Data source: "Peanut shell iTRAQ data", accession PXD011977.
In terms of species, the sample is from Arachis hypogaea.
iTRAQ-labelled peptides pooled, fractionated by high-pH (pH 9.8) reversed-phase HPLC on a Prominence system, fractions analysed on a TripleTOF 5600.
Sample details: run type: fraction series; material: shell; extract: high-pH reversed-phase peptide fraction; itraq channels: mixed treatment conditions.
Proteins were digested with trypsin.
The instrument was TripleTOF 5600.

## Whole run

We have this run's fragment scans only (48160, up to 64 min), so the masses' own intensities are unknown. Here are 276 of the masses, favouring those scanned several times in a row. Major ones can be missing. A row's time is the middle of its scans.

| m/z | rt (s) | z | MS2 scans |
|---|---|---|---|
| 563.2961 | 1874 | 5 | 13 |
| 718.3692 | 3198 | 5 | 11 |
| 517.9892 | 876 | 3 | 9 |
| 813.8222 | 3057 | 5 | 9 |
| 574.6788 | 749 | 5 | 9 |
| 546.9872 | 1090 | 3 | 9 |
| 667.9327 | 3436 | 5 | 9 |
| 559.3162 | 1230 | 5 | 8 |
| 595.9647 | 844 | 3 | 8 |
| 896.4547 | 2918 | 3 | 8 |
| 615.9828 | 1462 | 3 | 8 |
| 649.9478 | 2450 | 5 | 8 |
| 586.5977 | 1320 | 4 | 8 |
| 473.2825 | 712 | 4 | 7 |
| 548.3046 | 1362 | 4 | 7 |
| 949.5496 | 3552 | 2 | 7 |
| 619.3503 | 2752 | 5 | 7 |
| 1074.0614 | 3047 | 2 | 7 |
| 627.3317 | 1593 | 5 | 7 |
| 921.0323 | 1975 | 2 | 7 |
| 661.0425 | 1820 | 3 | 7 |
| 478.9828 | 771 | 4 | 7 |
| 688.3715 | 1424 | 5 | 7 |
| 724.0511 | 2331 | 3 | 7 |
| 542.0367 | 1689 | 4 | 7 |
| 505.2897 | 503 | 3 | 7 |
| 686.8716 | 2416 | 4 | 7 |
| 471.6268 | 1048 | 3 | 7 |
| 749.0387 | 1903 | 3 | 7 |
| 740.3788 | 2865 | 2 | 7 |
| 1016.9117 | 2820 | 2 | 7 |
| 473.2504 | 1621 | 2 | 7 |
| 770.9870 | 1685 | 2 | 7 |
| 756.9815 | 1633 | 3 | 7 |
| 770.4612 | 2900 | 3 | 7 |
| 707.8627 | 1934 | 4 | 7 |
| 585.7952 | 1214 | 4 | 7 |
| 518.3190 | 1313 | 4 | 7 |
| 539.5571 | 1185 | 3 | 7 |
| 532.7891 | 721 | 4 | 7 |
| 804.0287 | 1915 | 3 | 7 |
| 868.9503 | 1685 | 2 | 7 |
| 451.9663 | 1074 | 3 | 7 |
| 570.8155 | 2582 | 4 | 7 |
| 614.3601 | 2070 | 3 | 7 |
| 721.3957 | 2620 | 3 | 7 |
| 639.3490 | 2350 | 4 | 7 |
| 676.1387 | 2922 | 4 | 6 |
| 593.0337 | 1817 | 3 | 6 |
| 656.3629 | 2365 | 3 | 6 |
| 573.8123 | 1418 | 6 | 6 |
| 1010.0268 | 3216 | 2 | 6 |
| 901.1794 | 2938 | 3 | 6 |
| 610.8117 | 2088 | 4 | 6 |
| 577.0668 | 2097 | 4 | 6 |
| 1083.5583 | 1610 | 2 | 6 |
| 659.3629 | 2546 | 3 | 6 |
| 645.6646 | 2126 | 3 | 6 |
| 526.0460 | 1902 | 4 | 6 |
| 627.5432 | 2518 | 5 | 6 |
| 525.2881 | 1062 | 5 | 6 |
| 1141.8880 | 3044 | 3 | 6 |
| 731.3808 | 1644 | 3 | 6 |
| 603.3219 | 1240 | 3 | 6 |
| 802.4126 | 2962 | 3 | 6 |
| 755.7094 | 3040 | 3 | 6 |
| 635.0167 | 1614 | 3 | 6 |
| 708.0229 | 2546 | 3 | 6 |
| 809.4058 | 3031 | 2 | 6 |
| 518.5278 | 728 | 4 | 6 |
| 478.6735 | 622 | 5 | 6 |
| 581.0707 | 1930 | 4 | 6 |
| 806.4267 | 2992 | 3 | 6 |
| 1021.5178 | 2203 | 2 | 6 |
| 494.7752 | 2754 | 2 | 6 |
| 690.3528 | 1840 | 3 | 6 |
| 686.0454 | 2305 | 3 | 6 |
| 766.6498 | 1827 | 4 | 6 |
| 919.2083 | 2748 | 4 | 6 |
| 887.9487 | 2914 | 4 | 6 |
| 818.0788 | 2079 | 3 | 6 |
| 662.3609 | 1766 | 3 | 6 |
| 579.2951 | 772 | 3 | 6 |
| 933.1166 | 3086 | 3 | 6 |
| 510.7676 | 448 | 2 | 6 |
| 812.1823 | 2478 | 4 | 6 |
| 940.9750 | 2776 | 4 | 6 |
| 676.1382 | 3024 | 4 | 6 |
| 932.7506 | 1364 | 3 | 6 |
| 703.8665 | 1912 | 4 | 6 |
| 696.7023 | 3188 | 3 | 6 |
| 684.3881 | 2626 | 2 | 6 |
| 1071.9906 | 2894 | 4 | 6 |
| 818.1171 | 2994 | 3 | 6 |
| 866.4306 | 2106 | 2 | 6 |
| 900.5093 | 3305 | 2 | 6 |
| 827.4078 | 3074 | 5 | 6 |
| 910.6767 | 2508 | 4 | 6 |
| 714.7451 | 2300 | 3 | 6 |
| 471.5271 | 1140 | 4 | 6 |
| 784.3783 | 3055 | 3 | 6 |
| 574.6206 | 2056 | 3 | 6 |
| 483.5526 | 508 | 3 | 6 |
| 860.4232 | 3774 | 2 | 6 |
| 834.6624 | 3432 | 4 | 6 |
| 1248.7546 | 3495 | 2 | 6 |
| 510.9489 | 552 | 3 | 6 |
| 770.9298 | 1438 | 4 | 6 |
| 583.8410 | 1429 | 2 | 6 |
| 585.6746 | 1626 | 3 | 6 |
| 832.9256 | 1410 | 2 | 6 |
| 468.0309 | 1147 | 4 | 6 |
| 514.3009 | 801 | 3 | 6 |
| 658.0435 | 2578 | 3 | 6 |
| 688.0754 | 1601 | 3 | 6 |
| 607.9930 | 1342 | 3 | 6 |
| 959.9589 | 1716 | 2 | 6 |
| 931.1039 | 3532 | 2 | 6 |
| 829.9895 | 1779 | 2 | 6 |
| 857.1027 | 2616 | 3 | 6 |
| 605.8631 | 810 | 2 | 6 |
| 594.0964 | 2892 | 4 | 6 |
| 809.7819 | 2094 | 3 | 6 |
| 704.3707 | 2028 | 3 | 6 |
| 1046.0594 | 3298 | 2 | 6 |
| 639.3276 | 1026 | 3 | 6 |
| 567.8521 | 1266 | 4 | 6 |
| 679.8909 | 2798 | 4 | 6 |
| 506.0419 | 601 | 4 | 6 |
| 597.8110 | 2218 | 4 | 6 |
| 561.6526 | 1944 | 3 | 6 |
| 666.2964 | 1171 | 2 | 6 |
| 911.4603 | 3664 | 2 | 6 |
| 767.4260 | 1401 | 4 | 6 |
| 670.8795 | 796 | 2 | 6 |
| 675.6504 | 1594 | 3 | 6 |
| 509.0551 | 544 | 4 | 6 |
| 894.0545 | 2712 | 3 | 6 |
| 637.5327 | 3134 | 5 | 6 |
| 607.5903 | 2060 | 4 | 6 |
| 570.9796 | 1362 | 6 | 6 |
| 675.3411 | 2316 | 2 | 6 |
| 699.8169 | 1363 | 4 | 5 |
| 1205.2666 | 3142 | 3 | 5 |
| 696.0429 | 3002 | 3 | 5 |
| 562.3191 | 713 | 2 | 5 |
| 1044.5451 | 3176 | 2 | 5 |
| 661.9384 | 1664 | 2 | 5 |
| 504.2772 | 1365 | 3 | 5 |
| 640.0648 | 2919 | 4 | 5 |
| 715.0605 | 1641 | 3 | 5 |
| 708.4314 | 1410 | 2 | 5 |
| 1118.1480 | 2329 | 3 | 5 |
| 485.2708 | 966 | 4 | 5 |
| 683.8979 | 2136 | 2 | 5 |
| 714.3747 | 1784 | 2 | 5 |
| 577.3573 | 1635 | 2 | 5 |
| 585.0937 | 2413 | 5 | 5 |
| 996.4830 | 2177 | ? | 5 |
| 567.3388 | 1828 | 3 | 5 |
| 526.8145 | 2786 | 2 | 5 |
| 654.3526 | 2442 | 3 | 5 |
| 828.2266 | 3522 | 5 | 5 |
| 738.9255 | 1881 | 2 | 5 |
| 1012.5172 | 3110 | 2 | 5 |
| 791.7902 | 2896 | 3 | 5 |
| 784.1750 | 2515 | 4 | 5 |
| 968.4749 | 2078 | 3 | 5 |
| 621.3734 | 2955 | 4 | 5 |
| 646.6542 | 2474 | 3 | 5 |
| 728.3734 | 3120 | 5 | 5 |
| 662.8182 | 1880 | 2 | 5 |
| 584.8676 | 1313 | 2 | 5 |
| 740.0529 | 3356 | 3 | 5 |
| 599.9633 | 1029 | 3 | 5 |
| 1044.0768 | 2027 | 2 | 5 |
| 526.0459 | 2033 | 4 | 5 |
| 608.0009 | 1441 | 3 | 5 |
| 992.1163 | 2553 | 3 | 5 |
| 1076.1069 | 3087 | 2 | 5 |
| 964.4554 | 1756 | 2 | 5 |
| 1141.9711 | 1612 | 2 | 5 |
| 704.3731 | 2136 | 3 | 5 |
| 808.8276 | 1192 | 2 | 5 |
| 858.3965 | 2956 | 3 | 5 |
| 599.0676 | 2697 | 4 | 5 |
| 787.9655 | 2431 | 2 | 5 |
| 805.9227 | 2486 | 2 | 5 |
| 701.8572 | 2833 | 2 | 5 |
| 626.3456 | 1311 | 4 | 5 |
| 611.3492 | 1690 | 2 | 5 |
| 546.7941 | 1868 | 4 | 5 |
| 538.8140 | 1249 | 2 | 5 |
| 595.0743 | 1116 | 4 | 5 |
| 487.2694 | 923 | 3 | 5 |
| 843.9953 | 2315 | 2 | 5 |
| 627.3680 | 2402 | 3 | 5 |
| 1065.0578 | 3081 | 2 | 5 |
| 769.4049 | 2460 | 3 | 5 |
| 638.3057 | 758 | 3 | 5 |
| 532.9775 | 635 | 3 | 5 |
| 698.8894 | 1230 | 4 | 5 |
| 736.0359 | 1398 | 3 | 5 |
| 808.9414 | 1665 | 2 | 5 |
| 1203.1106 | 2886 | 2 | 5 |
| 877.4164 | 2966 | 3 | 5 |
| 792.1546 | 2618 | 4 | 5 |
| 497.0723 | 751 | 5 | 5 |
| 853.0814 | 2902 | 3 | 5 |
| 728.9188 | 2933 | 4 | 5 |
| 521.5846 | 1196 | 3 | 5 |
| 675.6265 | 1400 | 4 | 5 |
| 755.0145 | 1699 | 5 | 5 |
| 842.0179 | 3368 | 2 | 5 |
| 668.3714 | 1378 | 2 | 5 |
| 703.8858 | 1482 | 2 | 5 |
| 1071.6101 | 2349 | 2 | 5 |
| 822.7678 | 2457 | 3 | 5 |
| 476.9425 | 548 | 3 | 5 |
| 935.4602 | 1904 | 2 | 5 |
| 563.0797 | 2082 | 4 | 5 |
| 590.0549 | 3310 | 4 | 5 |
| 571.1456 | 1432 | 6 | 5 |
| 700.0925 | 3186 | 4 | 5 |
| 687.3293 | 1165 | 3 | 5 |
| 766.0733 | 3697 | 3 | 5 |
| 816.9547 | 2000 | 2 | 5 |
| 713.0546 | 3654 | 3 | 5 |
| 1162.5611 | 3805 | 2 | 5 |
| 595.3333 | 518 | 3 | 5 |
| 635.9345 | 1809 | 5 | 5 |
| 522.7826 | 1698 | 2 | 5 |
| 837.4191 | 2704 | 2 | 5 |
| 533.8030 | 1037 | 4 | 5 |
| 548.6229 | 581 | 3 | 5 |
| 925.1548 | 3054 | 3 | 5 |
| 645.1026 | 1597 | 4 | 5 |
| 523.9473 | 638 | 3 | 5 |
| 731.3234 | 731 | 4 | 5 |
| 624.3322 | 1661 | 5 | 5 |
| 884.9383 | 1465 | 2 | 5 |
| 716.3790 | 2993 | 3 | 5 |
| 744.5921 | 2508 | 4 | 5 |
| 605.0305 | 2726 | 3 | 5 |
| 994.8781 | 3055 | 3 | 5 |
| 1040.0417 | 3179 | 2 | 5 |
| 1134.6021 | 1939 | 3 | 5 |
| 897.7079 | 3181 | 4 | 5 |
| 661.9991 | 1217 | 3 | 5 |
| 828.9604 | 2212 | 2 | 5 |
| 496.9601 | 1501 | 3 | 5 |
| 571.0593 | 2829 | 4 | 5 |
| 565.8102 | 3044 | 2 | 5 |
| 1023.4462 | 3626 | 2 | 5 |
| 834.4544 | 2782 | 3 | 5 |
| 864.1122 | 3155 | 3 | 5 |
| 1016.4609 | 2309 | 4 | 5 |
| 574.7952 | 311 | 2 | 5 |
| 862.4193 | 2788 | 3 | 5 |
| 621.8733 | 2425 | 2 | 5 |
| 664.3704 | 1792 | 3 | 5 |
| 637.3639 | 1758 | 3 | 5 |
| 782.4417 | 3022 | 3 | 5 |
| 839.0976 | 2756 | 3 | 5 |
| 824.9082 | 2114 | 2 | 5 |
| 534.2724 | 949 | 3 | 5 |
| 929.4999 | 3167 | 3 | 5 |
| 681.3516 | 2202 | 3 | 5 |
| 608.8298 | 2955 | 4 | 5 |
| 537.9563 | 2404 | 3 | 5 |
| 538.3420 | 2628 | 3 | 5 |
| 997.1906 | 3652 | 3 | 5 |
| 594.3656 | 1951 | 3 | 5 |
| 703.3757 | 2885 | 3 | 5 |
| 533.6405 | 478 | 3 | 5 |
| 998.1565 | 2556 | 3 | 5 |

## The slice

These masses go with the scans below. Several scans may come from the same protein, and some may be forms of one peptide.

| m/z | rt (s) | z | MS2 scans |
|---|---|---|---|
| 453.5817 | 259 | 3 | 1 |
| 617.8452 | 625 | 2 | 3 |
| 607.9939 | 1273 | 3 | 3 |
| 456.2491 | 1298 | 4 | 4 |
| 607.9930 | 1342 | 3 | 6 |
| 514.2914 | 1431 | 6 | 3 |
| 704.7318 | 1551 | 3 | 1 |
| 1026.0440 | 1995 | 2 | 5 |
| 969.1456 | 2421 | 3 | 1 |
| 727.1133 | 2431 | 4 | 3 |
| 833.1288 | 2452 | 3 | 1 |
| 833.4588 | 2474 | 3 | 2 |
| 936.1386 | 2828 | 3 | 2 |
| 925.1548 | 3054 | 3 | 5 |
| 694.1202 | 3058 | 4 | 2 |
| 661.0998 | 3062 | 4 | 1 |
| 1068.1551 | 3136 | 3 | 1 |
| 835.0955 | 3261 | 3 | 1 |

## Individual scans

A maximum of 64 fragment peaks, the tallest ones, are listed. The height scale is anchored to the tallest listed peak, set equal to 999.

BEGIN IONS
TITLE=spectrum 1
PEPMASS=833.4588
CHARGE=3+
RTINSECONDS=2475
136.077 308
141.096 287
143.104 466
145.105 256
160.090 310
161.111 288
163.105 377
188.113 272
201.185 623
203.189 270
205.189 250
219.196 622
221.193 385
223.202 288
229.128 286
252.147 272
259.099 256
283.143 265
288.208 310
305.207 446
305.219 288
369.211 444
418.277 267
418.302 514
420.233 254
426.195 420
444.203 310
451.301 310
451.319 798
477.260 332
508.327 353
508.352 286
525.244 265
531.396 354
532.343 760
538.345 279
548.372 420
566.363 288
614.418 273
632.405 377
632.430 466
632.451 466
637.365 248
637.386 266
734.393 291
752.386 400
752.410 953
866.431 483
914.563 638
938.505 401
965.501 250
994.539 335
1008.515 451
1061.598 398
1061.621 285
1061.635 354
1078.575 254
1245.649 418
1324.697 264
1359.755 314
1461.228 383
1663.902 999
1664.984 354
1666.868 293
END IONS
Peak assignments: 283.143 int PQG; 418.302 b1; 451.319 y1; 614.418 b3-H2O; 632.430 b3; 637.386 y3; 734.393 y4-H2O; 752.410 y4; 914.563 b6; 994.539 y6; 1061.635 b7; 1324.697 y10
Match: (+304.21)-ILTPQGFISGSVEIN(+0.98)EGK(+304.21) [secure, 98%]
Protein: allantoinase (Ahy_B10g101038, A0A444WYF6)

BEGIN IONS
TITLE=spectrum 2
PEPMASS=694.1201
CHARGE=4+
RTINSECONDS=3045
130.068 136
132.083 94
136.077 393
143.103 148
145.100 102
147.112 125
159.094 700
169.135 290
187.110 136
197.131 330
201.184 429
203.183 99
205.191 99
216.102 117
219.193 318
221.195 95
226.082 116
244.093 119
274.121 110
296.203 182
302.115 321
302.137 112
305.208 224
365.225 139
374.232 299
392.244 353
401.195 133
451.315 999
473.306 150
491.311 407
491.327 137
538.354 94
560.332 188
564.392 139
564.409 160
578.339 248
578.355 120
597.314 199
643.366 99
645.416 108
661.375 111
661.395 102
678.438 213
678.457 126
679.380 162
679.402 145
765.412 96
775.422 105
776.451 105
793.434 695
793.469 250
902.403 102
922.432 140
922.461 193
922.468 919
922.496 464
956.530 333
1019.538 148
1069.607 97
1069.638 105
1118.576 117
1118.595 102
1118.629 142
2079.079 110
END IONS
Peak assignments: 136.077 imm Y; 159.094 imm W; 226.082 int NE-H2O; 244.093 int NE; 392.244 b1; 451.315 y1; 473.306 b2-H2O; 491.311 b2; 560.332 b3-H2O; 564.409 y2; 578.339 b3; 661.375 b4-H2O; 678.438 y3; 679.402 b4; 775.422 b5-H2O; 776.451 y4-NH3; 793.434 b5; 793.469 y4; 922.468 b6; 956.530 y5; 1019.538 b7; 1069.607 y6; 1118.595 b8
Match: (+304.21)-SVSTNEPVVSVDWLYDNLK(+304.21) [secure, 99%]
Protein: Sulfurtransferase (Ahy_A07g036852, A0A445CH38)

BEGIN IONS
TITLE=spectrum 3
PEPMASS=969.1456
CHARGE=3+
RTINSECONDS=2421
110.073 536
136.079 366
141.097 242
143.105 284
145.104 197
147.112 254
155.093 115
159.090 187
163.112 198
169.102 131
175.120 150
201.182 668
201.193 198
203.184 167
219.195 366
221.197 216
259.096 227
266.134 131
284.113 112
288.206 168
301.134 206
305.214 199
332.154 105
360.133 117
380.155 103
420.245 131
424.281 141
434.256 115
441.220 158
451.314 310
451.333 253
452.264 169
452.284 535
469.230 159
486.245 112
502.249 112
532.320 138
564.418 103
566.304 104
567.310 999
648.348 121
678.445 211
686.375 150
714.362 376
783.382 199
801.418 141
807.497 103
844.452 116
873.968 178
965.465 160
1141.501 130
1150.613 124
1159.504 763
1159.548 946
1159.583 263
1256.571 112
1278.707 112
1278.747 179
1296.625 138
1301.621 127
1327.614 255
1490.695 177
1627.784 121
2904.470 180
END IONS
Peak assignments: 110.073 imm H; 159.090 imm W; 305.214 tag ion; 424.281 a1; 451.314 y1; 452.284 b1; 567.310 b2; 678.445 y3; 686.375 a3; 714.362 b3; 801.418 b4; 807.497 y4; 873.968 y12 2+; 1159.548 b7; 1256.571 b8; 1278.707 y8; 1327.614 b9; 1490.695 b10
Match: (+304.21)-FDFSWGDPAYHQETLENLK(+304.21) [secure, 99%]
Protein: a variant or close relative of Pyruvate kinase (Ahy_B09g098675, A0A444XSJ2)

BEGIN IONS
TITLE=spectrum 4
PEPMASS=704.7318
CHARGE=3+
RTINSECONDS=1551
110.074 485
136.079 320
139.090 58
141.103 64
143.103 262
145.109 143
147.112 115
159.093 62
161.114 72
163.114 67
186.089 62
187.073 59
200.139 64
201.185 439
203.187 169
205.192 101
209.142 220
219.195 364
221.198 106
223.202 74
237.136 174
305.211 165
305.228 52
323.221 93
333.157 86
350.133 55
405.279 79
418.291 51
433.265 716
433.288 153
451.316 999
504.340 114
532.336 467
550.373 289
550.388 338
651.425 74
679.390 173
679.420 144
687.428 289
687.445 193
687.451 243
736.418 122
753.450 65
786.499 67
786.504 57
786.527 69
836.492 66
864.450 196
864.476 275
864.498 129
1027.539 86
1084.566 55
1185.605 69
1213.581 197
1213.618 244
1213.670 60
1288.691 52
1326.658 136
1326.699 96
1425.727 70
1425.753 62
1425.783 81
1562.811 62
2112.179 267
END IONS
Peak assignments: 110.074 imm H; 136.079 imm Y; 237.136 int VH; 305.211 tag ion; 333.157 int FGQ; 350.133 int YGE; 405.279 a1; 433.265 b1; 451.316 y1; 504.340 a2; 532.336 b2; 550.388 y2; 651.425 a3; 679.420 b3; 687.445 y3; 736.418 b4; 786.504 y4; 836.492 a5; 864.498 b5; 1027.539 b6; 1084.566 b7; 1213.618 b8; 1326.699 b9; 1425.783 b10; 1562.811 b11
Match: (+304.21)-QVFGQYGELVHVK(+304.21) [secure, 99%]
Protein: RRM domain-containing protein (Ahy_B04g069425, A0A444ZCM0)

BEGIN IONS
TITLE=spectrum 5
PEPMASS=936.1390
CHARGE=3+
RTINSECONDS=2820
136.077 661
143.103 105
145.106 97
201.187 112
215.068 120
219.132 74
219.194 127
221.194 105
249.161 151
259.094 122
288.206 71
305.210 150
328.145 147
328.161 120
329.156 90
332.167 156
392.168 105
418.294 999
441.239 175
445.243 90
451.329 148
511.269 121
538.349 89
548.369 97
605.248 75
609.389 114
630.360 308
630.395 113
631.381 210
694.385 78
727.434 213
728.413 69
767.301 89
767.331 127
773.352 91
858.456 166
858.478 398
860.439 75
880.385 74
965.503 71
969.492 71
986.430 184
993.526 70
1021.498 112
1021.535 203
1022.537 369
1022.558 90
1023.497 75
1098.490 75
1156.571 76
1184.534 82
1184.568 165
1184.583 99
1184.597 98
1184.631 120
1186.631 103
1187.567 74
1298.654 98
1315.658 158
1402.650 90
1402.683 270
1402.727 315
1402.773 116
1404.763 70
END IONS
Peak assignments: nothing assigned
Match: no confident match

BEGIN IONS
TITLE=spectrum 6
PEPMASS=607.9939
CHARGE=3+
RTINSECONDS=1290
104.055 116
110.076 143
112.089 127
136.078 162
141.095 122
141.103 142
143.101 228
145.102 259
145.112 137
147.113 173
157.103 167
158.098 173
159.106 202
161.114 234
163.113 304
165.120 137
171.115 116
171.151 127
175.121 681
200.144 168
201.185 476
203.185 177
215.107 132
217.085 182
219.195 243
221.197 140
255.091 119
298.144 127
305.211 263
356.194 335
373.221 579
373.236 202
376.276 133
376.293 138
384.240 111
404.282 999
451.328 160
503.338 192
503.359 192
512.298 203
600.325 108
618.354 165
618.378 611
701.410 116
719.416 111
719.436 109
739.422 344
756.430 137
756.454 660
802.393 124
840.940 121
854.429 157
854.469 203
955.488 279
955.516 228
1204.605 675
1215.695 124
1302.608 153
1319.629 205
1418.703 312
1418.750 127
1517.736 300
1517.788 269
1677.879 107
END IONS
Peak assignments: 104.055 imm M; 175.121 y1; 305.211 tag ion; 356.194 y3-NH3; 373.221 y3; 376.293 a1; 404.282 b1; 503.359 b2; 512.298 y4-NH3; 618.378 b3; 701.410 b4-H2O; 719.416 b4; 739.422 y6-NH3; 756.454 y6; 955.488 y8-NH3; 1204.605 y10; 1302.608 y11-NH3; 1319.629 y11; 1418.703 y12
Match: (+304.21)-VVDTMTDNLRPTR [secure, 99%]
Protein: Pyruvate kinase (Ahy_B09g098675, A0A444XSJ2)

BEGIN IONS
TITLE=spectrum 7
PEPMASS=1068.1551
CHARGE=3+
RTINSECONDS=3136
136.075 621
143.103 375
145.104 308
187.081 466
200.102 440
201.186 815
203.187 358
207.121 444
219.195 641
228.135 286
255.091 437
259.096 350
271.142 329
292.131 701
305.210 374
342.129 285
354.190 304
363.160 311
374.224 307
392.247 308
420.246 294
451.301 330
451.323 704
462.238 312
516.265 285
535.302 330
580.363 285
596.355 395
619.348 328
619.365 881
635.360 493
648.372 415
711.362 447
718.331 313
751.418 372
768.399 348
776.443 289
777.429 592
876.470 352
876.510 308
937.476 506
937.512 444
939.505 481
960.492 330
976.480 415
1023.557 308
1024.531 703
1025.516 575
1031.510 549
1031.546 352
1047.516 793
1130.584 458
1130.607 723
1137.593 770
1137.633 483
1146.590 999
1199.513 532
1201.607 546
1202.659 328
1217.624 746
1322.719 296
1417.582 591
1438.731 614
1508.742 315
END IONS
Peak assignments: nothing assigned
Match: unknown

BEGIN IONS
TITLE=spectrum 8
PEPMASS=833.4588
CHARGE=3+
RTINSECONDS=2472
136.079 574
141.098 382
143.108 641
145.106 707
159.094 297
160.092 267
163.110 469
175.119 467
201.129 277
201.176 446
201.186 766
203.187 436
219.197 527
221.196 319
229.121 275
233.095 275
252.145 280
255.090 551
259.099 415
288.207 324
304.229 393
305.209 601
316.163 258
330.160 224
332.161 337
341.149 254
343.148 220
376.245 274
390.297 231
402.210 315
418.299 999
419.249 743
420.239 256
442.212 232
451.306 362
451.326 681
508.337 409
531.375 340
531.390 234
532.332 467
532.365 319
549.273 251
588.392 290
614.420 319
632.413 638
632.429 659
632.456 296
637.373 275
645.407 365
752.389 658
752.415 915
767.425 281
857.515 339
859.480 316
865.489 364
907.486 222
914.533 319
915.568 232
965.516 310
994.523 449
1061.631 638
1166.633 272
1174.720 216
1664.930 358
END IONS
Same precursor as scan 1 and at about the same time. The peaks in common include that scan's b1, b3, b7, y1, y3, y4 and y6.
Peak assignments: 390.297 a1; 418.299 b1; 451.326 y1; 508.337 y2; 531.375 b2; 614.420 b3-H2O; 632.429 b3; 637.373 y3; 752.415 y4; 865.489 y5; 994.523 y6; 1061.631 b7; 1174.720 b8
Match: (+304.21)-ILTPQGFISGSVEIN(+0.98)EGK(+304.21) [secure, 99%]
Protein: allantoinase (Ahy_B10g101038, A0A444WYF6)

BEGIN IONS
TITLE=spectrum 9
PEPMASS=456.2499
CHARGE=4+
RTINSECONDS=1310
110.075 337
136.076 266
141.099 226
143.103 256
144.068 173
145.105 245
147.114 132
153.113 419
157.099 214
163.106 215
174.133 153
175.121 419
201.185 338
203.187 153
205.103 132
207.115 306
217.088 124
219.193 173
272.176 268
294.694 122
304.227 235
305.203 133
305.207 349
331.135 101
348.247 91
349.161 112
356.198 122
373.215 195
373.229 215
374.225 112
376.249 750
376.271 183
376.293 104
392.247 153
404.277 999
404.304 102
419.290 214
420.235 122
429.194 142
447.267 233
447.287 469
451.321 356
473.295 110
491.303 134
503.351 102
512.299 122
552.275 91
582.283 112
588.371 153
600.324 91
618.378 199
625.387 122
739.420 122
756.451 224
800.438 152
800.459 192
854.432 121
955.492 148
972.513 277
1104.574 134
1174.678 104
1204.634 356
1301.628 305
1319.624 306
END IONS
The same neutral mass as scan 6, in a different charge state and at about the same time. Shared peaks include that scan's b1, b2, b3, y1, y3, y6 and y11.
Peak assignments: 175.121 y1; 356.198 y3-NH3; 373.215 y3; 376.293 a1; 404.277 b1; 503.351 b2; 512.299 y4-NH3; 552.275 y9 2+; 618.378 b3; 625.387 y5-NH3; 739.420 y6-NH3; 756.451 y6; 854.432 y7-NH3; 955.492 y8-NH3; 972.513 y8; 1204.634 y10; 1301.628 y11-H2O; 1319.624 y11
Match: (+304.21)-VVDTMTDNLRPTR [probable, 90%]
Protein: Pyruvate kinase (Ahy_B09g098675, A0A444XSJ2)

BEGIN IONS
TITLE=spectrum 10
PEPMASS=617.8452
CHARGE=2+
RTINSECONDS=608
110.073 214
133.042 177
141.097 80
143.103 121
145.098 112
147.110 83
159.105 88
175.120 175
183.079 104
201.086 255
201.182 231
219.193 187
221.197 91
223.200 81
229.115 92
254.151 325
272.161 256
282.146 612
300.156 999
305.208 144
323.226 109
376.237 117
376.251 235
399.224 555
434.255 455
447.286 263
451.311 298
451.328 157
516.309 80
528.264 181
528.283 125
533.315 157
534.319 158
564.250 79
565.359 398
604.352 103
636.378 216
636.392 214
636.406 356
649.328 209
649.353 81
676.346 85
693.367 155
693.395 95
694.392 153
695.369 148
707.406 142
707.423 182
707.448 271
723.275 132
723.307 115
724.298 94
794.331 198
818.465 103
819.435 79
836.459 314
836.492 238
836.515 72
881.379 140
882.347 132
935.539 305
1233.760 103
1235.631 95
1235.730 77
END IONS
Peak assignments: 183.079 b2-H2O; 201.086 b2; 272.161 a3; 282.146 b3-H2O; 300.156 b3; 399.224 b4; 451.311 y1; 528.264 b5; 565.359 y2; 636.392 y3; 707.423 y4; 818.465 y5-H2O; 819.435 y5-NH3; 836.492 y5; 935.539 y6
Match: (+42.01)-GTVVEAANK(+304.21) [secure, 99%]
Protein: UMP-CMP kinase (Ahy_B09g095530, A0A444XF69)

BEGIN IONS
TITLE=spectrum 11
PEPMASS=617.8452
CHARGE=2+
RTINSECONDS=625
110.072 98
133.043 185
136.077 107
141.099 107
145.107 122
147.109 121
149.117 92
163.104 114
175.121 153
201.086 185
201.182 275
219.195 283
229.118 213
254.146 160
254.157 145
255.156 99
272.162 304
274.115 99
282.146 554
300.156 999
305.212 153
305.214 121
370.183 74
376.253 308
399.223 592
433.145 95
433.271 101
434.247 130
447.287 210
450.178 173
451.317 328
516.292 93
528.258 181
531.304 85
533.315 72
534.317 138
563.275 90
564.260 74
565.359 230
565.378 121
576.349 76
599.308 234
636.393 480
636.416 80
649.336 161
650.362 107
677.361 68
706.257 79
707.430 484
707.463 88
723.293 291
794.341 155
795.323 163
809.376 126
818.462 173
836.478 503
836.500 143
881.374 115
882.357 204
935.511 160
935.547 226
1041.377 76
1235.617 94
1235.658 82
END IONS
Same precursor as scan 10 and at about the same time. Recurring here: that scan's b4, b5, y1, y2, y3, y4, y5 and y6.
Peak assignments: 201.086 b2; 229.118 int VE; 272.162 a3; 282.146 b3-H2O; 300.156 b3; 305.212 tag ion; 399.223 b4; 451.317 y1; 528.258 b5; 565.359 y2; 599.308 b6; 636.393 y3; 707.430 y4; 818.462 y5-H2O; 836.478 y5; 935.547 y6
Match: (+42.01)-GTVVEAANK(+304.21) [secure, 99%]
Protein: UMP-CMP kinase (Ahy_B09g095530, A0A444XF69)
Probably co-isolated: (+304.21)-AASDC(+57.02)C(+57.02)SAC(+57.02)IC(+57.02)DR (3+, m/z 617.25): 447.287 b2; 450.178 y3; 534.317 b3; 723.293 y5; 809.376 b5

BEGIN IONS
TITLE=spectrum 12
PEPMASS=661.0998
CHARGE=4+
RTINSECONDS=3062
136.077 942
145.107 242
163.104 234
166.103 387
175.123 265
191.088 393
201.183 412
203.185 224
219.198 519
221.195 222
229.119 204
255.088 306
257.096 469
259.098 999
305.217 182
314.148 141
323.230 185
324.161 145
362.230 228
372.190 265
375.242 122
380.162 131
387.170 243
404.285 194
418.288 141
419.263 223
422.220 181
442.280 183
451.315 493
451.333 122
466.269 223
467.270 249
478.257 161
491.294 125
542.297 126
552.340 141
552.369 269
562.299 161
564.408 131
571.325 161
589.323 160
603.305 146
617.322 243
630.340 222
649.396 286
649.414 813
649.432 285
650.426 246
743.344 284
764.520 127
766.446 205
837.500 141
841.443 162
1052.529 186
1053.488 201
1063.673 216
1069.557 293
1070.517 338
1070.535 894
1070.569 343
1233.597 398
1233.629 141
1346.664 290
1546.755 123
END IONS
Peak assignments: 136.077 imm Y; 372.190 b4 2+; 442.280 b1; 451.315 y1; 478.257 b6 2+; 552.369 y2; 571.325 b2; 649.414 y3; 743.344 b4; 1052.529 b7-H2O; 1053.488 b7-NH3; 1070.535 b7; 1233.597 b8; 1346.664 b9; 1546.755 b11-H2O
Match: (+304.21)-HEN(+0.98)GVLDYIMSLESVPTK(+304.21) [probable, 90%]
Protein: DNA-directed RNA polymerases I and III subunit RPAC1 (Ahy_A09g045032, A0A445BLD3)

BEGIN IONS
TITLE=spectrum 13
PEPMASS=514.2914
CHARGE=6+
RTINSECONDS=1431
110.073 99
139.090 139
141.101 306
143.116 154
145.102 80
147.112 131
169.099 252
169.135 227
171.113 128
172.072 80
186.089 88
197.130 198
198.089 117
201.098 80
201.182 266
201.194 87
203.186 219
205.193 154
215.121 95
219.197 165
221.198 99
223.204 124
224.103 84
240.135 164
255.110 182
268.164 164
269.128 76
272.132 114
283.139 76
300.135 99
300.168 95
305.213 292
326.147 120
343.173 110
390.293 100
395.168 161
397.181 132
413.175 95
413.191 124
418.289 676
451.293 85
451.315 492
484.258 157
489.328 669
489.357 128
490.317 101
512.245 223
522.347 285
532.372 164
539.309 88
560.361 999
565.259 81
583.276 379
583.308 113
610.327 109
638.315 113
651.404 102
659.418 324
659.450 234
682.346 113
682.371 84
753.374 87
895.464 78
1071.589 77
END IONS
Peak assignments: 268.164 int AVP; 390.293 a1; 413.175 int PSGGGG; 418.289 b1; 451.315 y1; 489.328 b2; 522.347 y2; 532.372 a3; 560.361 b3; 651.404 y3; 659.450 b4; 1071.589 b10
Match: (+304.21)-LAAVPSGGGGVAVAAAPVAGGGGAAPAAEAK(+304.21) [uncertain, 60%]
Protein: 60S acidic ribosomal protein (Ahy_A01g004004, A0A445EUK7), if the peptide is right

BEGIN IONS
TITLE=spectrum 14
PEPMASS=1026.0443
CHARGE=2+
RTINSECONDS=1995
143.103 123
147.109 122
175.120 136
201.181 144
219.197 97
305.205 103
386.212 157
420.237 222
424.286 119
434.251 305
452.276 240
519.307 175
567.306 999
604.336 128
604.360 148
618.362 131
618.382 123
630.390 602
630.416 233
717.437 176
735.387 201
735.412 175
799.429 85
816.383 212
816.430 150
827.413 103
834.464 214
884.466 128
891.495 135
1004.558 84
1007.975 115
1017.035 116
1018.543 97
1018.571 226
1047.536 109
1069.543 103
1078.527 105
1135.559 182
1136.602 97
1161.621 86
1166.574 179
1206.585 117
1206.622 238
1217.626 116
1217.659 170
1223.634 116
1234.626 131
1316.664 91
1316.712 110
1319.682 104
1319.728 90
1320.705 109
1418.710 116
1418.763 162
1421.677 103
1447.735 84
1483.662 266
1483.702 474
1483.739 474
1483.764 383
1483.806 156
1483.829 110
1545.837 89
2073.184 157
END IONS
Peak assignments: 175.120 y1; 434.251 b1; 604.360 b3; 630.390 y6; 735.412 b4; 799.429 y8-NH3; 834.464 b5; 891.495 b6; 1004.558 b7; 1017.035 prec-H2O 2+; 1047.536 y11; 1217.659 y13; 1316.712 y14; 1447.735 y15
Match: (+304.21)-EGLMVGISSGAN(+0.98)TVAALR [probable, 90%]
Protein: Cysteine synthase (Ahy_B04g072149, A0A444ZMJ6)

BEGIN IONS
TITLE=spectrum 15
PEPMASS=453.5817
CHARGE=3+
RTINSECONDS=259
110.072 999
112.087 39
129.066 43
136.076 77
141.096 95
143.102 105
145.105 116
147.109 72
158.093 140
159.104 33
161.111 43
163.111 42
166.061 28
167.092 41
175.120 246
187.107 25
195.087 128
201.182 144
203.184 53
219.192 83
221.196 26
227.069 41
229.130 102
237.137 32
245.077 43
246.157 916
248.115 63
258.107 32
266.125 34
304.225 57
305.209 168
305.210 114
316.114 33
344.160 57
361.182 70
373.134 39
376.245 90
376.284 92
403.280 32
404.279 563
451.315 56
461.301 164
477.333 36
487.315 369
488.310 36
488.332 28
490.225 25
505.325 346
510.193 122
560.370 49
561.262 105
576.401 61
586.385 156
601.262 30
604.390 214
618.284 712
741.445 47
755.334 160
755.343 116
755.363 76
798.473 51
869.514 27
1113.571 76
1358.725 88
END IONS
Peak assignments: 110.072 imm H; 112.087 imm R-NH3; 129.066 int GA; 158.093 y1-NH3; 167.092 int HG-CO; 175.120 y1; 195.087 int HG; 229.130 y2-NH3; 245.077 int ED; 246.157 y2; 258.107 int GAE; 266.125 int HGA; 305.210 tag ion; 316.114 int AED; 344.160 y3-NH3; 361.182 y3; 373.134 int GAED; 376.284 a1; 404.279 b1; 477.333 a2; 487.315 b2-H2O; 490.225 y4; 505.325 b2; 561.262 y5; 576.401 a3; 586.385 b3-H2O; 601.262 y6-NH3; 604.390 b3; 618.284 y6; 741.445 b4; 755.343 y7; 798.473 b5; 869.514 b6; 1113.571 b8; 1358.725 prec
Match: (+304.21)-VTVHGAEDAR [secure, 99%]
Protein: Uncharacterized protein (Ahy_A07g037233, A0A445CI61)

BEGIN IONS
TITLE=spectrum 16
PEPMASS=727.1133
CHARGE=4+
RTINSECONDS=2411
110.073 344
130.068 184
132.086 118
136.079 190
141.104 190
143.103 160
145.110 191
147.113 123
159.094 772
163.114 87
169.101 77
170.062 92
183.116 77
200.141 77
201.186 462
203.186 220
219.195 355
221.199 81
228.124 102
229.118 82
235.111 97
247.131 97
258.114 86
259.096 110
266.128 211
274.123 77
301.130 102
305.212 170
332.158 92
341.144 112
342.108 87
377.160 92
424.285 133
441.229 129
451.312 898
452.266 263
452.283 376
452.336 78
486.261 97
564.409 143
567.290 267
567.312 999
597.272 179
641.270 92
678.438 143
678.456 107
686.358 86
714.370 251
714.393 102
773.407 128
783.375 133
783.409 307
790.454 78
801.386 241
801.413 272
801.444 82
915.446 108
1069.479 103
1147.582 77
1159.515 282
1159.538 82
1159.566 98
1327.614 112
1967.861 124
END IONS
The same neutral mass as scan 3, in a different charge state and at about the same time. The peaks in common include scan 3's b1, b2, b3, b4, b7, b9, y1 and y3.
Peak assignments: 110.073 imm H; 159.094 imm W; 301.130 int YH; 305.212 tag ion; 341.144 int GDPA; 424.285 a1; 451.312 y1; 452.283 b1; 564.409 y2; 567.312 b2; 678.438 y3; 714.370 b3; 783.409 b4-H2O; 790.454 y4-NH3; 801.413 b4; 1159.538 b7; 1327.614 b9; 1967.861 b14-H2O
Match: (+304.21)-FDFSWGDPAYHQETLENLK(+304.21) [secure, 99%]
Protein: a variant or close relative of Pyruvate kinase (Ahy_B09g098675, A0A444XSJ2)

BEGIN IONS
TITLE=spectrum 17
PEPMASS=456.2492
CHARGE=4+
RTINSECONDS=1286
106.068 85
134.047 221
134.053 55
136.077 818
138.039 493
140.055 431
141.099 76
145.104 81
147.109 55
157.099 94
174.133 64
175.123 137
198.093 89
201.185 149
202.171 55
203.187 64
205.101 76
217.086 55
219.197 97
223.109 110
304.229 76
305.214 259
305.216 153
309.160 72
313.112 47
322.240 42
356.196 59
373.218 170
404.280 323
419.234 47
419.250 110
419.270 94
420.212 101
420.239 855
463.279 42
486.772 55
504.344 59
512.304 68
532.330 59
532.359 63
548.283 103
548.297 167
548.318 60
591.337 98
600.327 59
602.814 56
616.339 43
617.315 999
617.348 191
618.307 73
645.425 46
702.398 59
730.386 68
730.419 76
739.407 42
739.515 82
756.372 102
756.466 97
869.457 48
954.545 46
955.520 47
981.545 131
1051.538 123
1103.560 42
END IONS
Peak assignments: 305.214 tag ion; 356.196 y3-NH3; 373.218 y3; 404.280 b1; 1103.560 y9
Match: (+304.21)-VVDTMTDNLRPTR [probable, 90%]
Protein: Pyruvate kinase (Ahy_B09g098675, A0A444XSJ2)

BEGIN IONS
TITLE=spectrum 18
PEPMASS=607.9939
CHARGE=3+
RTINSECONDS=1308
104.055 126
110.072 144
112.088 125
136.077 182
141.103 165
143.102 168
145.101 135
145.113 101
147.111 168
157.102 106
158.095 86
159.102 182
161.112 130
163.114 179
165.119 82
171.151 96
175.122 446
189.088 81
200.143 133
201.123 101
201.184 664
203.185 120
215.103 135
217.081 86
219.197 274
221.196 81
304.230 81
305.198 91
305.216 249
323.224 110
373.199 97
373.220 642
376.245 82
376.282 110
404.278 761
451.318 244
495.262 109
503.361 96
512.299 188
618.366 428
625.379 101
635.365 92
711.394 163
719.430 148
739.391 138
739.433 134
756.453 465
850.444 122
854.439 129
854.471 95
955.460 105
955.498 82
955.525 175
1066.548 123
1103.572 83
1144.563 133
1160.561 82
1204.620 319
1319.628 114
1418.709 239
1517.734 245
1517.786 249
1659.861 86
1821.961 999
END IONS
The same precursor as scan 6 and at about the same time. Shared peaks include scan 6's b3, b4, y1, y3, y6, y10, y11 and y12.
Peak assignments: 104.055 imm M; 112.088 imm R-NH3; 158.095 y1-NH3; 175.122 y1; 305.216 tag ion; 373.220 y3; 376.282 a1; 404.278 b1; 503.361 b2; 512.299 y4-NH3; 618.366 b3; 625.379 y5-NH3; 719.430 b4; 739.433 y6-NH3; 756.453 y6; 854.439 y7-NH3; 955.498 y8-NH3; 1066.548 b7; 1103.572 y9; 1204.620 y10; 1319.628 y11; 1418.709 y12
Match: (+304.21)-VVDTMTDNLRPTR [secure, 99%]
Protein: Pyruvate kinase (Ahy_B09g098675, A0A444XSJ2)

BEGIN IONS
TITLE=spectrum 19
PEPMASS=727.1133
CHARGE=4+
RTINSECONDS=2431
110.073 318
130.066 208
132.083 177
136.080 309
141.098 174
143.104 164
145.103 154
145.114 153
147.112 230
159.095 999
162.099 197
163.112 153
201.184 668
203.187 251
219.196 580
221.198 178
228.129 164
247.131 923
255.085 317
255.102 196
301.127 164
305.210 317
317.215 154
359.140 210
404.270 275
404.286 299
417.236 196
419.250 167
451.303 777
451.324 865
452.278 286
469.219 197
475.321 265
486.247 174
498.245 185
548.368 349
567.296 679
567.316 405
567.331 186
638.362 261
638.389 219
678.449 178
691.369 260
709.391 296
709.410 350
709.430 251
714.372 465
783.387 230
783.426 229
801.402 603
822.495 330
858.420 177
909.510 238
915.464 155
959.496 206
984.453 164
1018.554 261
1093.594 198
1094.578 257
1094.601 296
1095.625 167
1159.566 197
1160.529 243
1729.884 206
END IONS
The same precursor as scan 16 and at about the same time. Shared peaks include that scan's b1, b2, b3, b4, y1 and y3.
Peak assignments: 110.073 imm H; 305.210 tag ion; 451.324 y1; 452.278 b1; 567.316 b2; 678.449 y3; 714.372 b3; 783.387 b4-H2O; 801.402 b4; 984.453 b14-H2O 2+; 1729.884 y12-NH3
Match: (+304.21)-FDFSWGDPAYHQETLENLK(+304.21) [probable, 90%]
Protein: a variant or close relative of Pyruvate kinase (Ahy_B09g098675, A0A444XSJ2)

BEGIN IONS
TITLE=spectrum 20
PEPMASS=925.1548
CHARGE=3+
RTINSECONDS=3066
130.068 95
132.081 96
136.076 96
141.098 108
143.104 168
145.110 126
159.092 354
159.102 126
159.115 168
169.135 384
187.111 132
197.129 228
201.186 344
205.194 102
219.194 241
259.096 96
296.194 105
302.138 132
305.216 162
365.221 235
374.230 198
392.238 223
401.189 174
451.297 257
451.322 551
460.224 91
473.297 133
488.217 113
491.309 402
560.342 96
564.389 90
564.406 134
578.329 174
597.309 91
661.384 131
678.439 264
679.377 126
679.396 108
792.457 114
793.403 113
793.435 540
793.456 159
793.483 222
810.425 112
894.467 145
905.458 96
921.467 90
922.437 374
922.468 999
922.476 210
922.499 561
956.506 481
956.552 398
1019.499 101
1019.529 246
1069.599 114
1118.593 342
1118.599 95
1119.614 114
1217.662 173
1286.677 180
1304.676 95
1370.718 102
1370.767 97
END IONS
Same neutral mass as scan 2, in a different charge state and at about the same time. The peaks in common include that scan's b6, b7, b8, y1, y2, y3, y4 and y6.
Peak assignments: 136.076 imm Y; 159.092 imm W; 296.194 int PVV; 392.238 b1; 451.322 y1; 473.297 b2-H2O; 488.217 int SVDW; 491.309 b2; 560.342 b3-H2O; 564.406 y2; 661.384 b4-H2O; 678.439 y3; 679.396 b4; 793.435 b5; 793.483 y4; 905.458 b6-NH3; 922.476 b6; 956.552 y5; 1019.529 b7; 1069.599 y6; 1118.599 b8; 1217.662 b9; 1286.677 b10-H2O; 1304.676 b10; 1370.718 y8
Match: (+304.21)-SVSTNEPVVSVDWLYDNLK(+304.21) [secure, 99%]
Protein: Sulfurtransferase (Ahy_A07g036852, A0A445CH38)

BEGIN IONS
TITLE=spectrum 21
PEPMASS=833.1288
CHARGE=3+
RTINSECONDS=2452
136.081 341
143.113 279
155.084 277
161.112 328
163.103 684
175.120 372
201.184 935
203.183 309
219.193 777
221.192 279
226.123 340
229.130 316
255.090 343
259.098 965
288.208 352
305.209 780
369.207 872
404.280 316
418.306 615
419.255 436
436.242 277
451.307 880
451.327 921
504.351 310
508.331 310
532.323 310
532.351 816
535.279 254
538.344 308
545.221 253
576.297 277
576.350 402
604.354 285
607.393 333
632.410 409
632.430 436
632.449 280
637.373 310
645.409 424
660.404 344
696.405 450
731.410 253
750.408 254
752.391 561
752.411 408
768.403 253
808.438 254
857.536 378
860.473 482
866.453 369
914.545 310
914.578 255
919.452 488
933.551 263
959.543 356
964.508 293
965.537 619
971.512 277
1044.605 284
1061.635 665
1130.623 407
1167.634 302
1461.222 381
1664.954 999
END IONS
Relative to scan 1, the neutral mass is about 0.99 Da lighter. Shared peaks include that scan's b3, b6, b7, y1 and y3.
Peak assignments: 305.209 tag ion; 451.327 y1; 508.331 y2; 632.430 b3; 637.373 y3; 857.536 b5; 914.545 b6; 1044.605 b7-NH3; 1061.635 b7
Match: (+304.21)-ILTPQGFISGSVEINEGK(+304.21) [probable, 90%]
Protein: allantoinase (Ahy_B10g101038, A0A444WYF6)

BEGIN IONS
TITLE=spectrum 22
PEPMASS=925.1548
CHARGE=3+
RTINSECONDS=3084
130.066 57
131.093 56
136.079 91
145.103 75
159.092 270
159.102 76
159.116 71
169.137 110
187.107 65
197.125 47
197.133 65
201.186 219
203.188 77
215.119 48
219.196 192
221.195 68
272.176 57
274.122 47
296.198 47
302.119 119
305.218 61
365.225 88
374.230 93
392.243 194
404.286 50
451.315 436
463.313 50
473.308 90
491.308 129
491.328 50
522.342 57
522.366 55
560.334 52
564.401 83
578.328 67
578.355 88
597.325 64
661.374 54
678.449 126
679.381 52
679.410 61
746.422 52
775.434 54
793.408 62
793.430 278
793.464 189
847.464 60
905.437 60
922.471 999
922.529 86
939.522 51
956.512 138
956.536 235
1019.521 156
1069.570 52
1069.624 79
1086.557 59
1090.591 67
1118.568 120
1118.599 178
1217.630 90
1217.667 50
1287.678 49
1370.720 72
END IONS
Same precursor as scan 20 and at about the same time. The peaks in common include scan 20's b7, b8, b9, y1, y2, y3, y5 and y8.
Peak assignments: 159.092 imm W; 187.107 int VS; 296.198 int PVV; 392.243 b1; 451.315 y1; 463.313 a2; 473.308 b2-H2O; 491.308 b2; 560.334 b3-H2O; 564.401 y2; 578.355 b3; 597.325 int PVVSVD; 661.374 b4-H2O; 678.449 y3; 679.381 b4; 775.434 b5-H2O; 793.430 b5; 793.464 y4; 905.437 b6-NH3; 922.471 b6; 939.522 y5-NH3; 956.536 y5; 1019.521 b7; 1069.624 y6; 1118.599 b8; 1217.667 b9; 1287.678 b10-NH3; 1370.720 y8
Match: (+304.21)-SVSTNEPVVSVDWLYDNLK(+304.21) [secure, 99%]
Protein: Sulfurtransferase (Ahy_A07g036852, A0A445CH38)

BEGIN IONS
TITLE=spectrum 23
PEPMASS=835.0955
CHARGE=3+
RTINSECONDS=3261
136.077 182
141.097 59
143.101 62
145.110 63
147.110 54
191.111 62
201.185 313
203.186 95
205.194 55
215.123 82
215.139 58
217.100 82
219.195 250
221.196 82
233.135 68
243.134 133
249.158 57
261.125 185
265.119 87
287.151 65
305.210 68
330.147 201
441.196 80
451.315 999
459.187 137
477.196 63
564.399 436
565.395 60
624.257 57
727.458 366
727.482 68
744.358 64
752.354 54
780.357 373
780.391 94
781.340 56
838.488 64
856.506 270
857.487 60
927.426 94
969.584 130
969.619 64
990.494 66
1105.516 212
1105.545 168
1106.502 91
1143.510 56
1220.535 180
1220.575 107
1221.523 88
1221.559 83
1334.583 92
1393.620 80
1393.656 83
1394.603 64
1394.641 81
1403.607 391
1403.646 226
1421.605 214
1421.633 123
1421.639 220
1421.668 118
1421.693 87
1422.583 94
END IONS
Peak assignments: 136.077 imm Y; 215.139 int IE-CO; 243.134 int IE; 261.125 b2; 305.210 tag ion; 330.147 b3-H2O; 441.196 int PLDD; 451.315 y1; 459.187 b4-H2O; 477.196 b4; 564.399 y2; 624.257 b5; 727.458 y3; 780.357 b6; 838.488 y4-H2O; 856.506 y4; 969.584 y5; 990.494 b8; 1105.545 b9; 1220.575 b10; 1334.583 b11; 1403.607 b12-H2O; 1421.633 b12
Match: (+42.01)-AFSEFRPLDDNSLIEYIK(+304.21) [secure, 99%]
Protein: S-methyl-5-thioribose kinase (Ahy_B09g099973, A0A444XWE9)

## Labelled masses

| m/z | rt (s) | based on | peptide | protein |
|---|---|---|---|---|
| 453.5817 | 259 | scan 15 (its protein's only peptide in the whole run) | (+304.21)-VTVHGAEDAR | Uncharacterized protein (A0A445CI61) (rests on one peptide) |
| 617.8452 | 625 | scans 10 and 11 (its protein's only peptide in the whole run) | (+42.01)-GTVVEAANK(+304.21) | UMP-CMP kinase (A0A444XF69) (rests on one peptide) |
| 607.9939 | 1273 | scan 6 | (+304.21)-VVDTMTDNLRPTR | Pyruvate kinase (A0A444XSJ2) |
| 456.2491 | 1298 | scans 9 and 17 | (+304.21)-VVDTMTDNLRPTR | Pyruvate kinase (A0A444XSJ2) |
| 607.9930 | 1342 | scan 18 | (+304.21)-VVDTMTDNLRPTR | Pyruvate kinase (A0A444XSJ2) |
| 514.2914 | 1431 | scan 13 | (+304.21)-LAAVPSGGGGVAVAAAPVAGGGGAAPAAEAK(+304.21) (uncertain) | 60S acidic ribosomal protein (A0A445EUK7), if the peptide is right |
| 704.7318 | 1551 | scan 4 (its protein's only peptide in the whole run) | (+304.21)-QVFGQYGELVHVK(+304.21) | RRM domain-containing protein (A0A444ZCM0) (rests on one peptide) |
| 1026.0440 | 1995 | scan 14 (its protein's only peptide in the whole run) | (+304.21)-EGLMVGISSGAN(+0.98)TVAALR | Cysteine synthase (A0A444ZMJ6) (rests on one peptide) |
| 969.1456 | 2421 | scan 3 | (+304.21)-FDFSWGDPAYHQETLENLK(+304.21) | a variant or close relative of Pyruvate kinase (A0A444XSJ2) |
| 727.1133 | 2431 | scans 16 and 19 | (+304.21)-FDFSWGDPAYHQETLENLK(+304.21) | a variant or close relative of Pyruvate kinase (A0A444XSJ2) |
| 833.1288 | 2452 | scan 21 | (+304.21)-ILTPQGFISGSVEINEGK(+304.21) | allantoinase (A0A444WYF6) |
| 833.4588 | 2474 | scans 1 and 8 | (+304.21)-ILTPQGFISGSVEIN(+0.98)EGK(+304.21) | allantoinase (A0A444WYF6) |
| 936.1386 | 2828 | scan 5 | not assigned | - |
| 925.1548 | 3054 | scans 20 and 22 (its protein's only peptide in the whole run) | (+304.21)-SVSTNEPVVSVDWLYDNLK(+304.21) | Sulfurtransferase (A0A445CH38) (rests on one peptide) |
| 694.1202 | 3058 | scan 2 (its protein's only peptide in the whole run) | (+304.21)-SVSTNEPVVSVDWLYDNLK(+304.21) | Sulfurtransferase (A0A445CH38) (rests on one peptide) |
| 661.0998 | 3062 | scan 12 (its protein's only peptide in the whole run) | (+304.21)-HEN(+0.98)GVLDYIMSLESVPTK(+304.21) | DNA-directed RNA polymerases I and III subunit RPAC1 (A0A445BLD3) (rests on one peptide) |
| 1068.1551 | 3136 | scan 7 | not assigned | - |
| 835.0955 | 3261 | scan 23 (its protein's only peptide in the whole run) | (+42.01)-AFSEFRPLDDNSLIEYIK(+304.21) | S-methyl-5-thioribose kinase (A0A444XWE9) (rests on one peptide) |

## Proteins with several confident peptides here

- Scans 3, 6, 9, 16, 17, 18 and 19: 2 peptides of Pyruvate kinase (Ahy_B09g098675, A0A444XSJ2) or of its close relatives.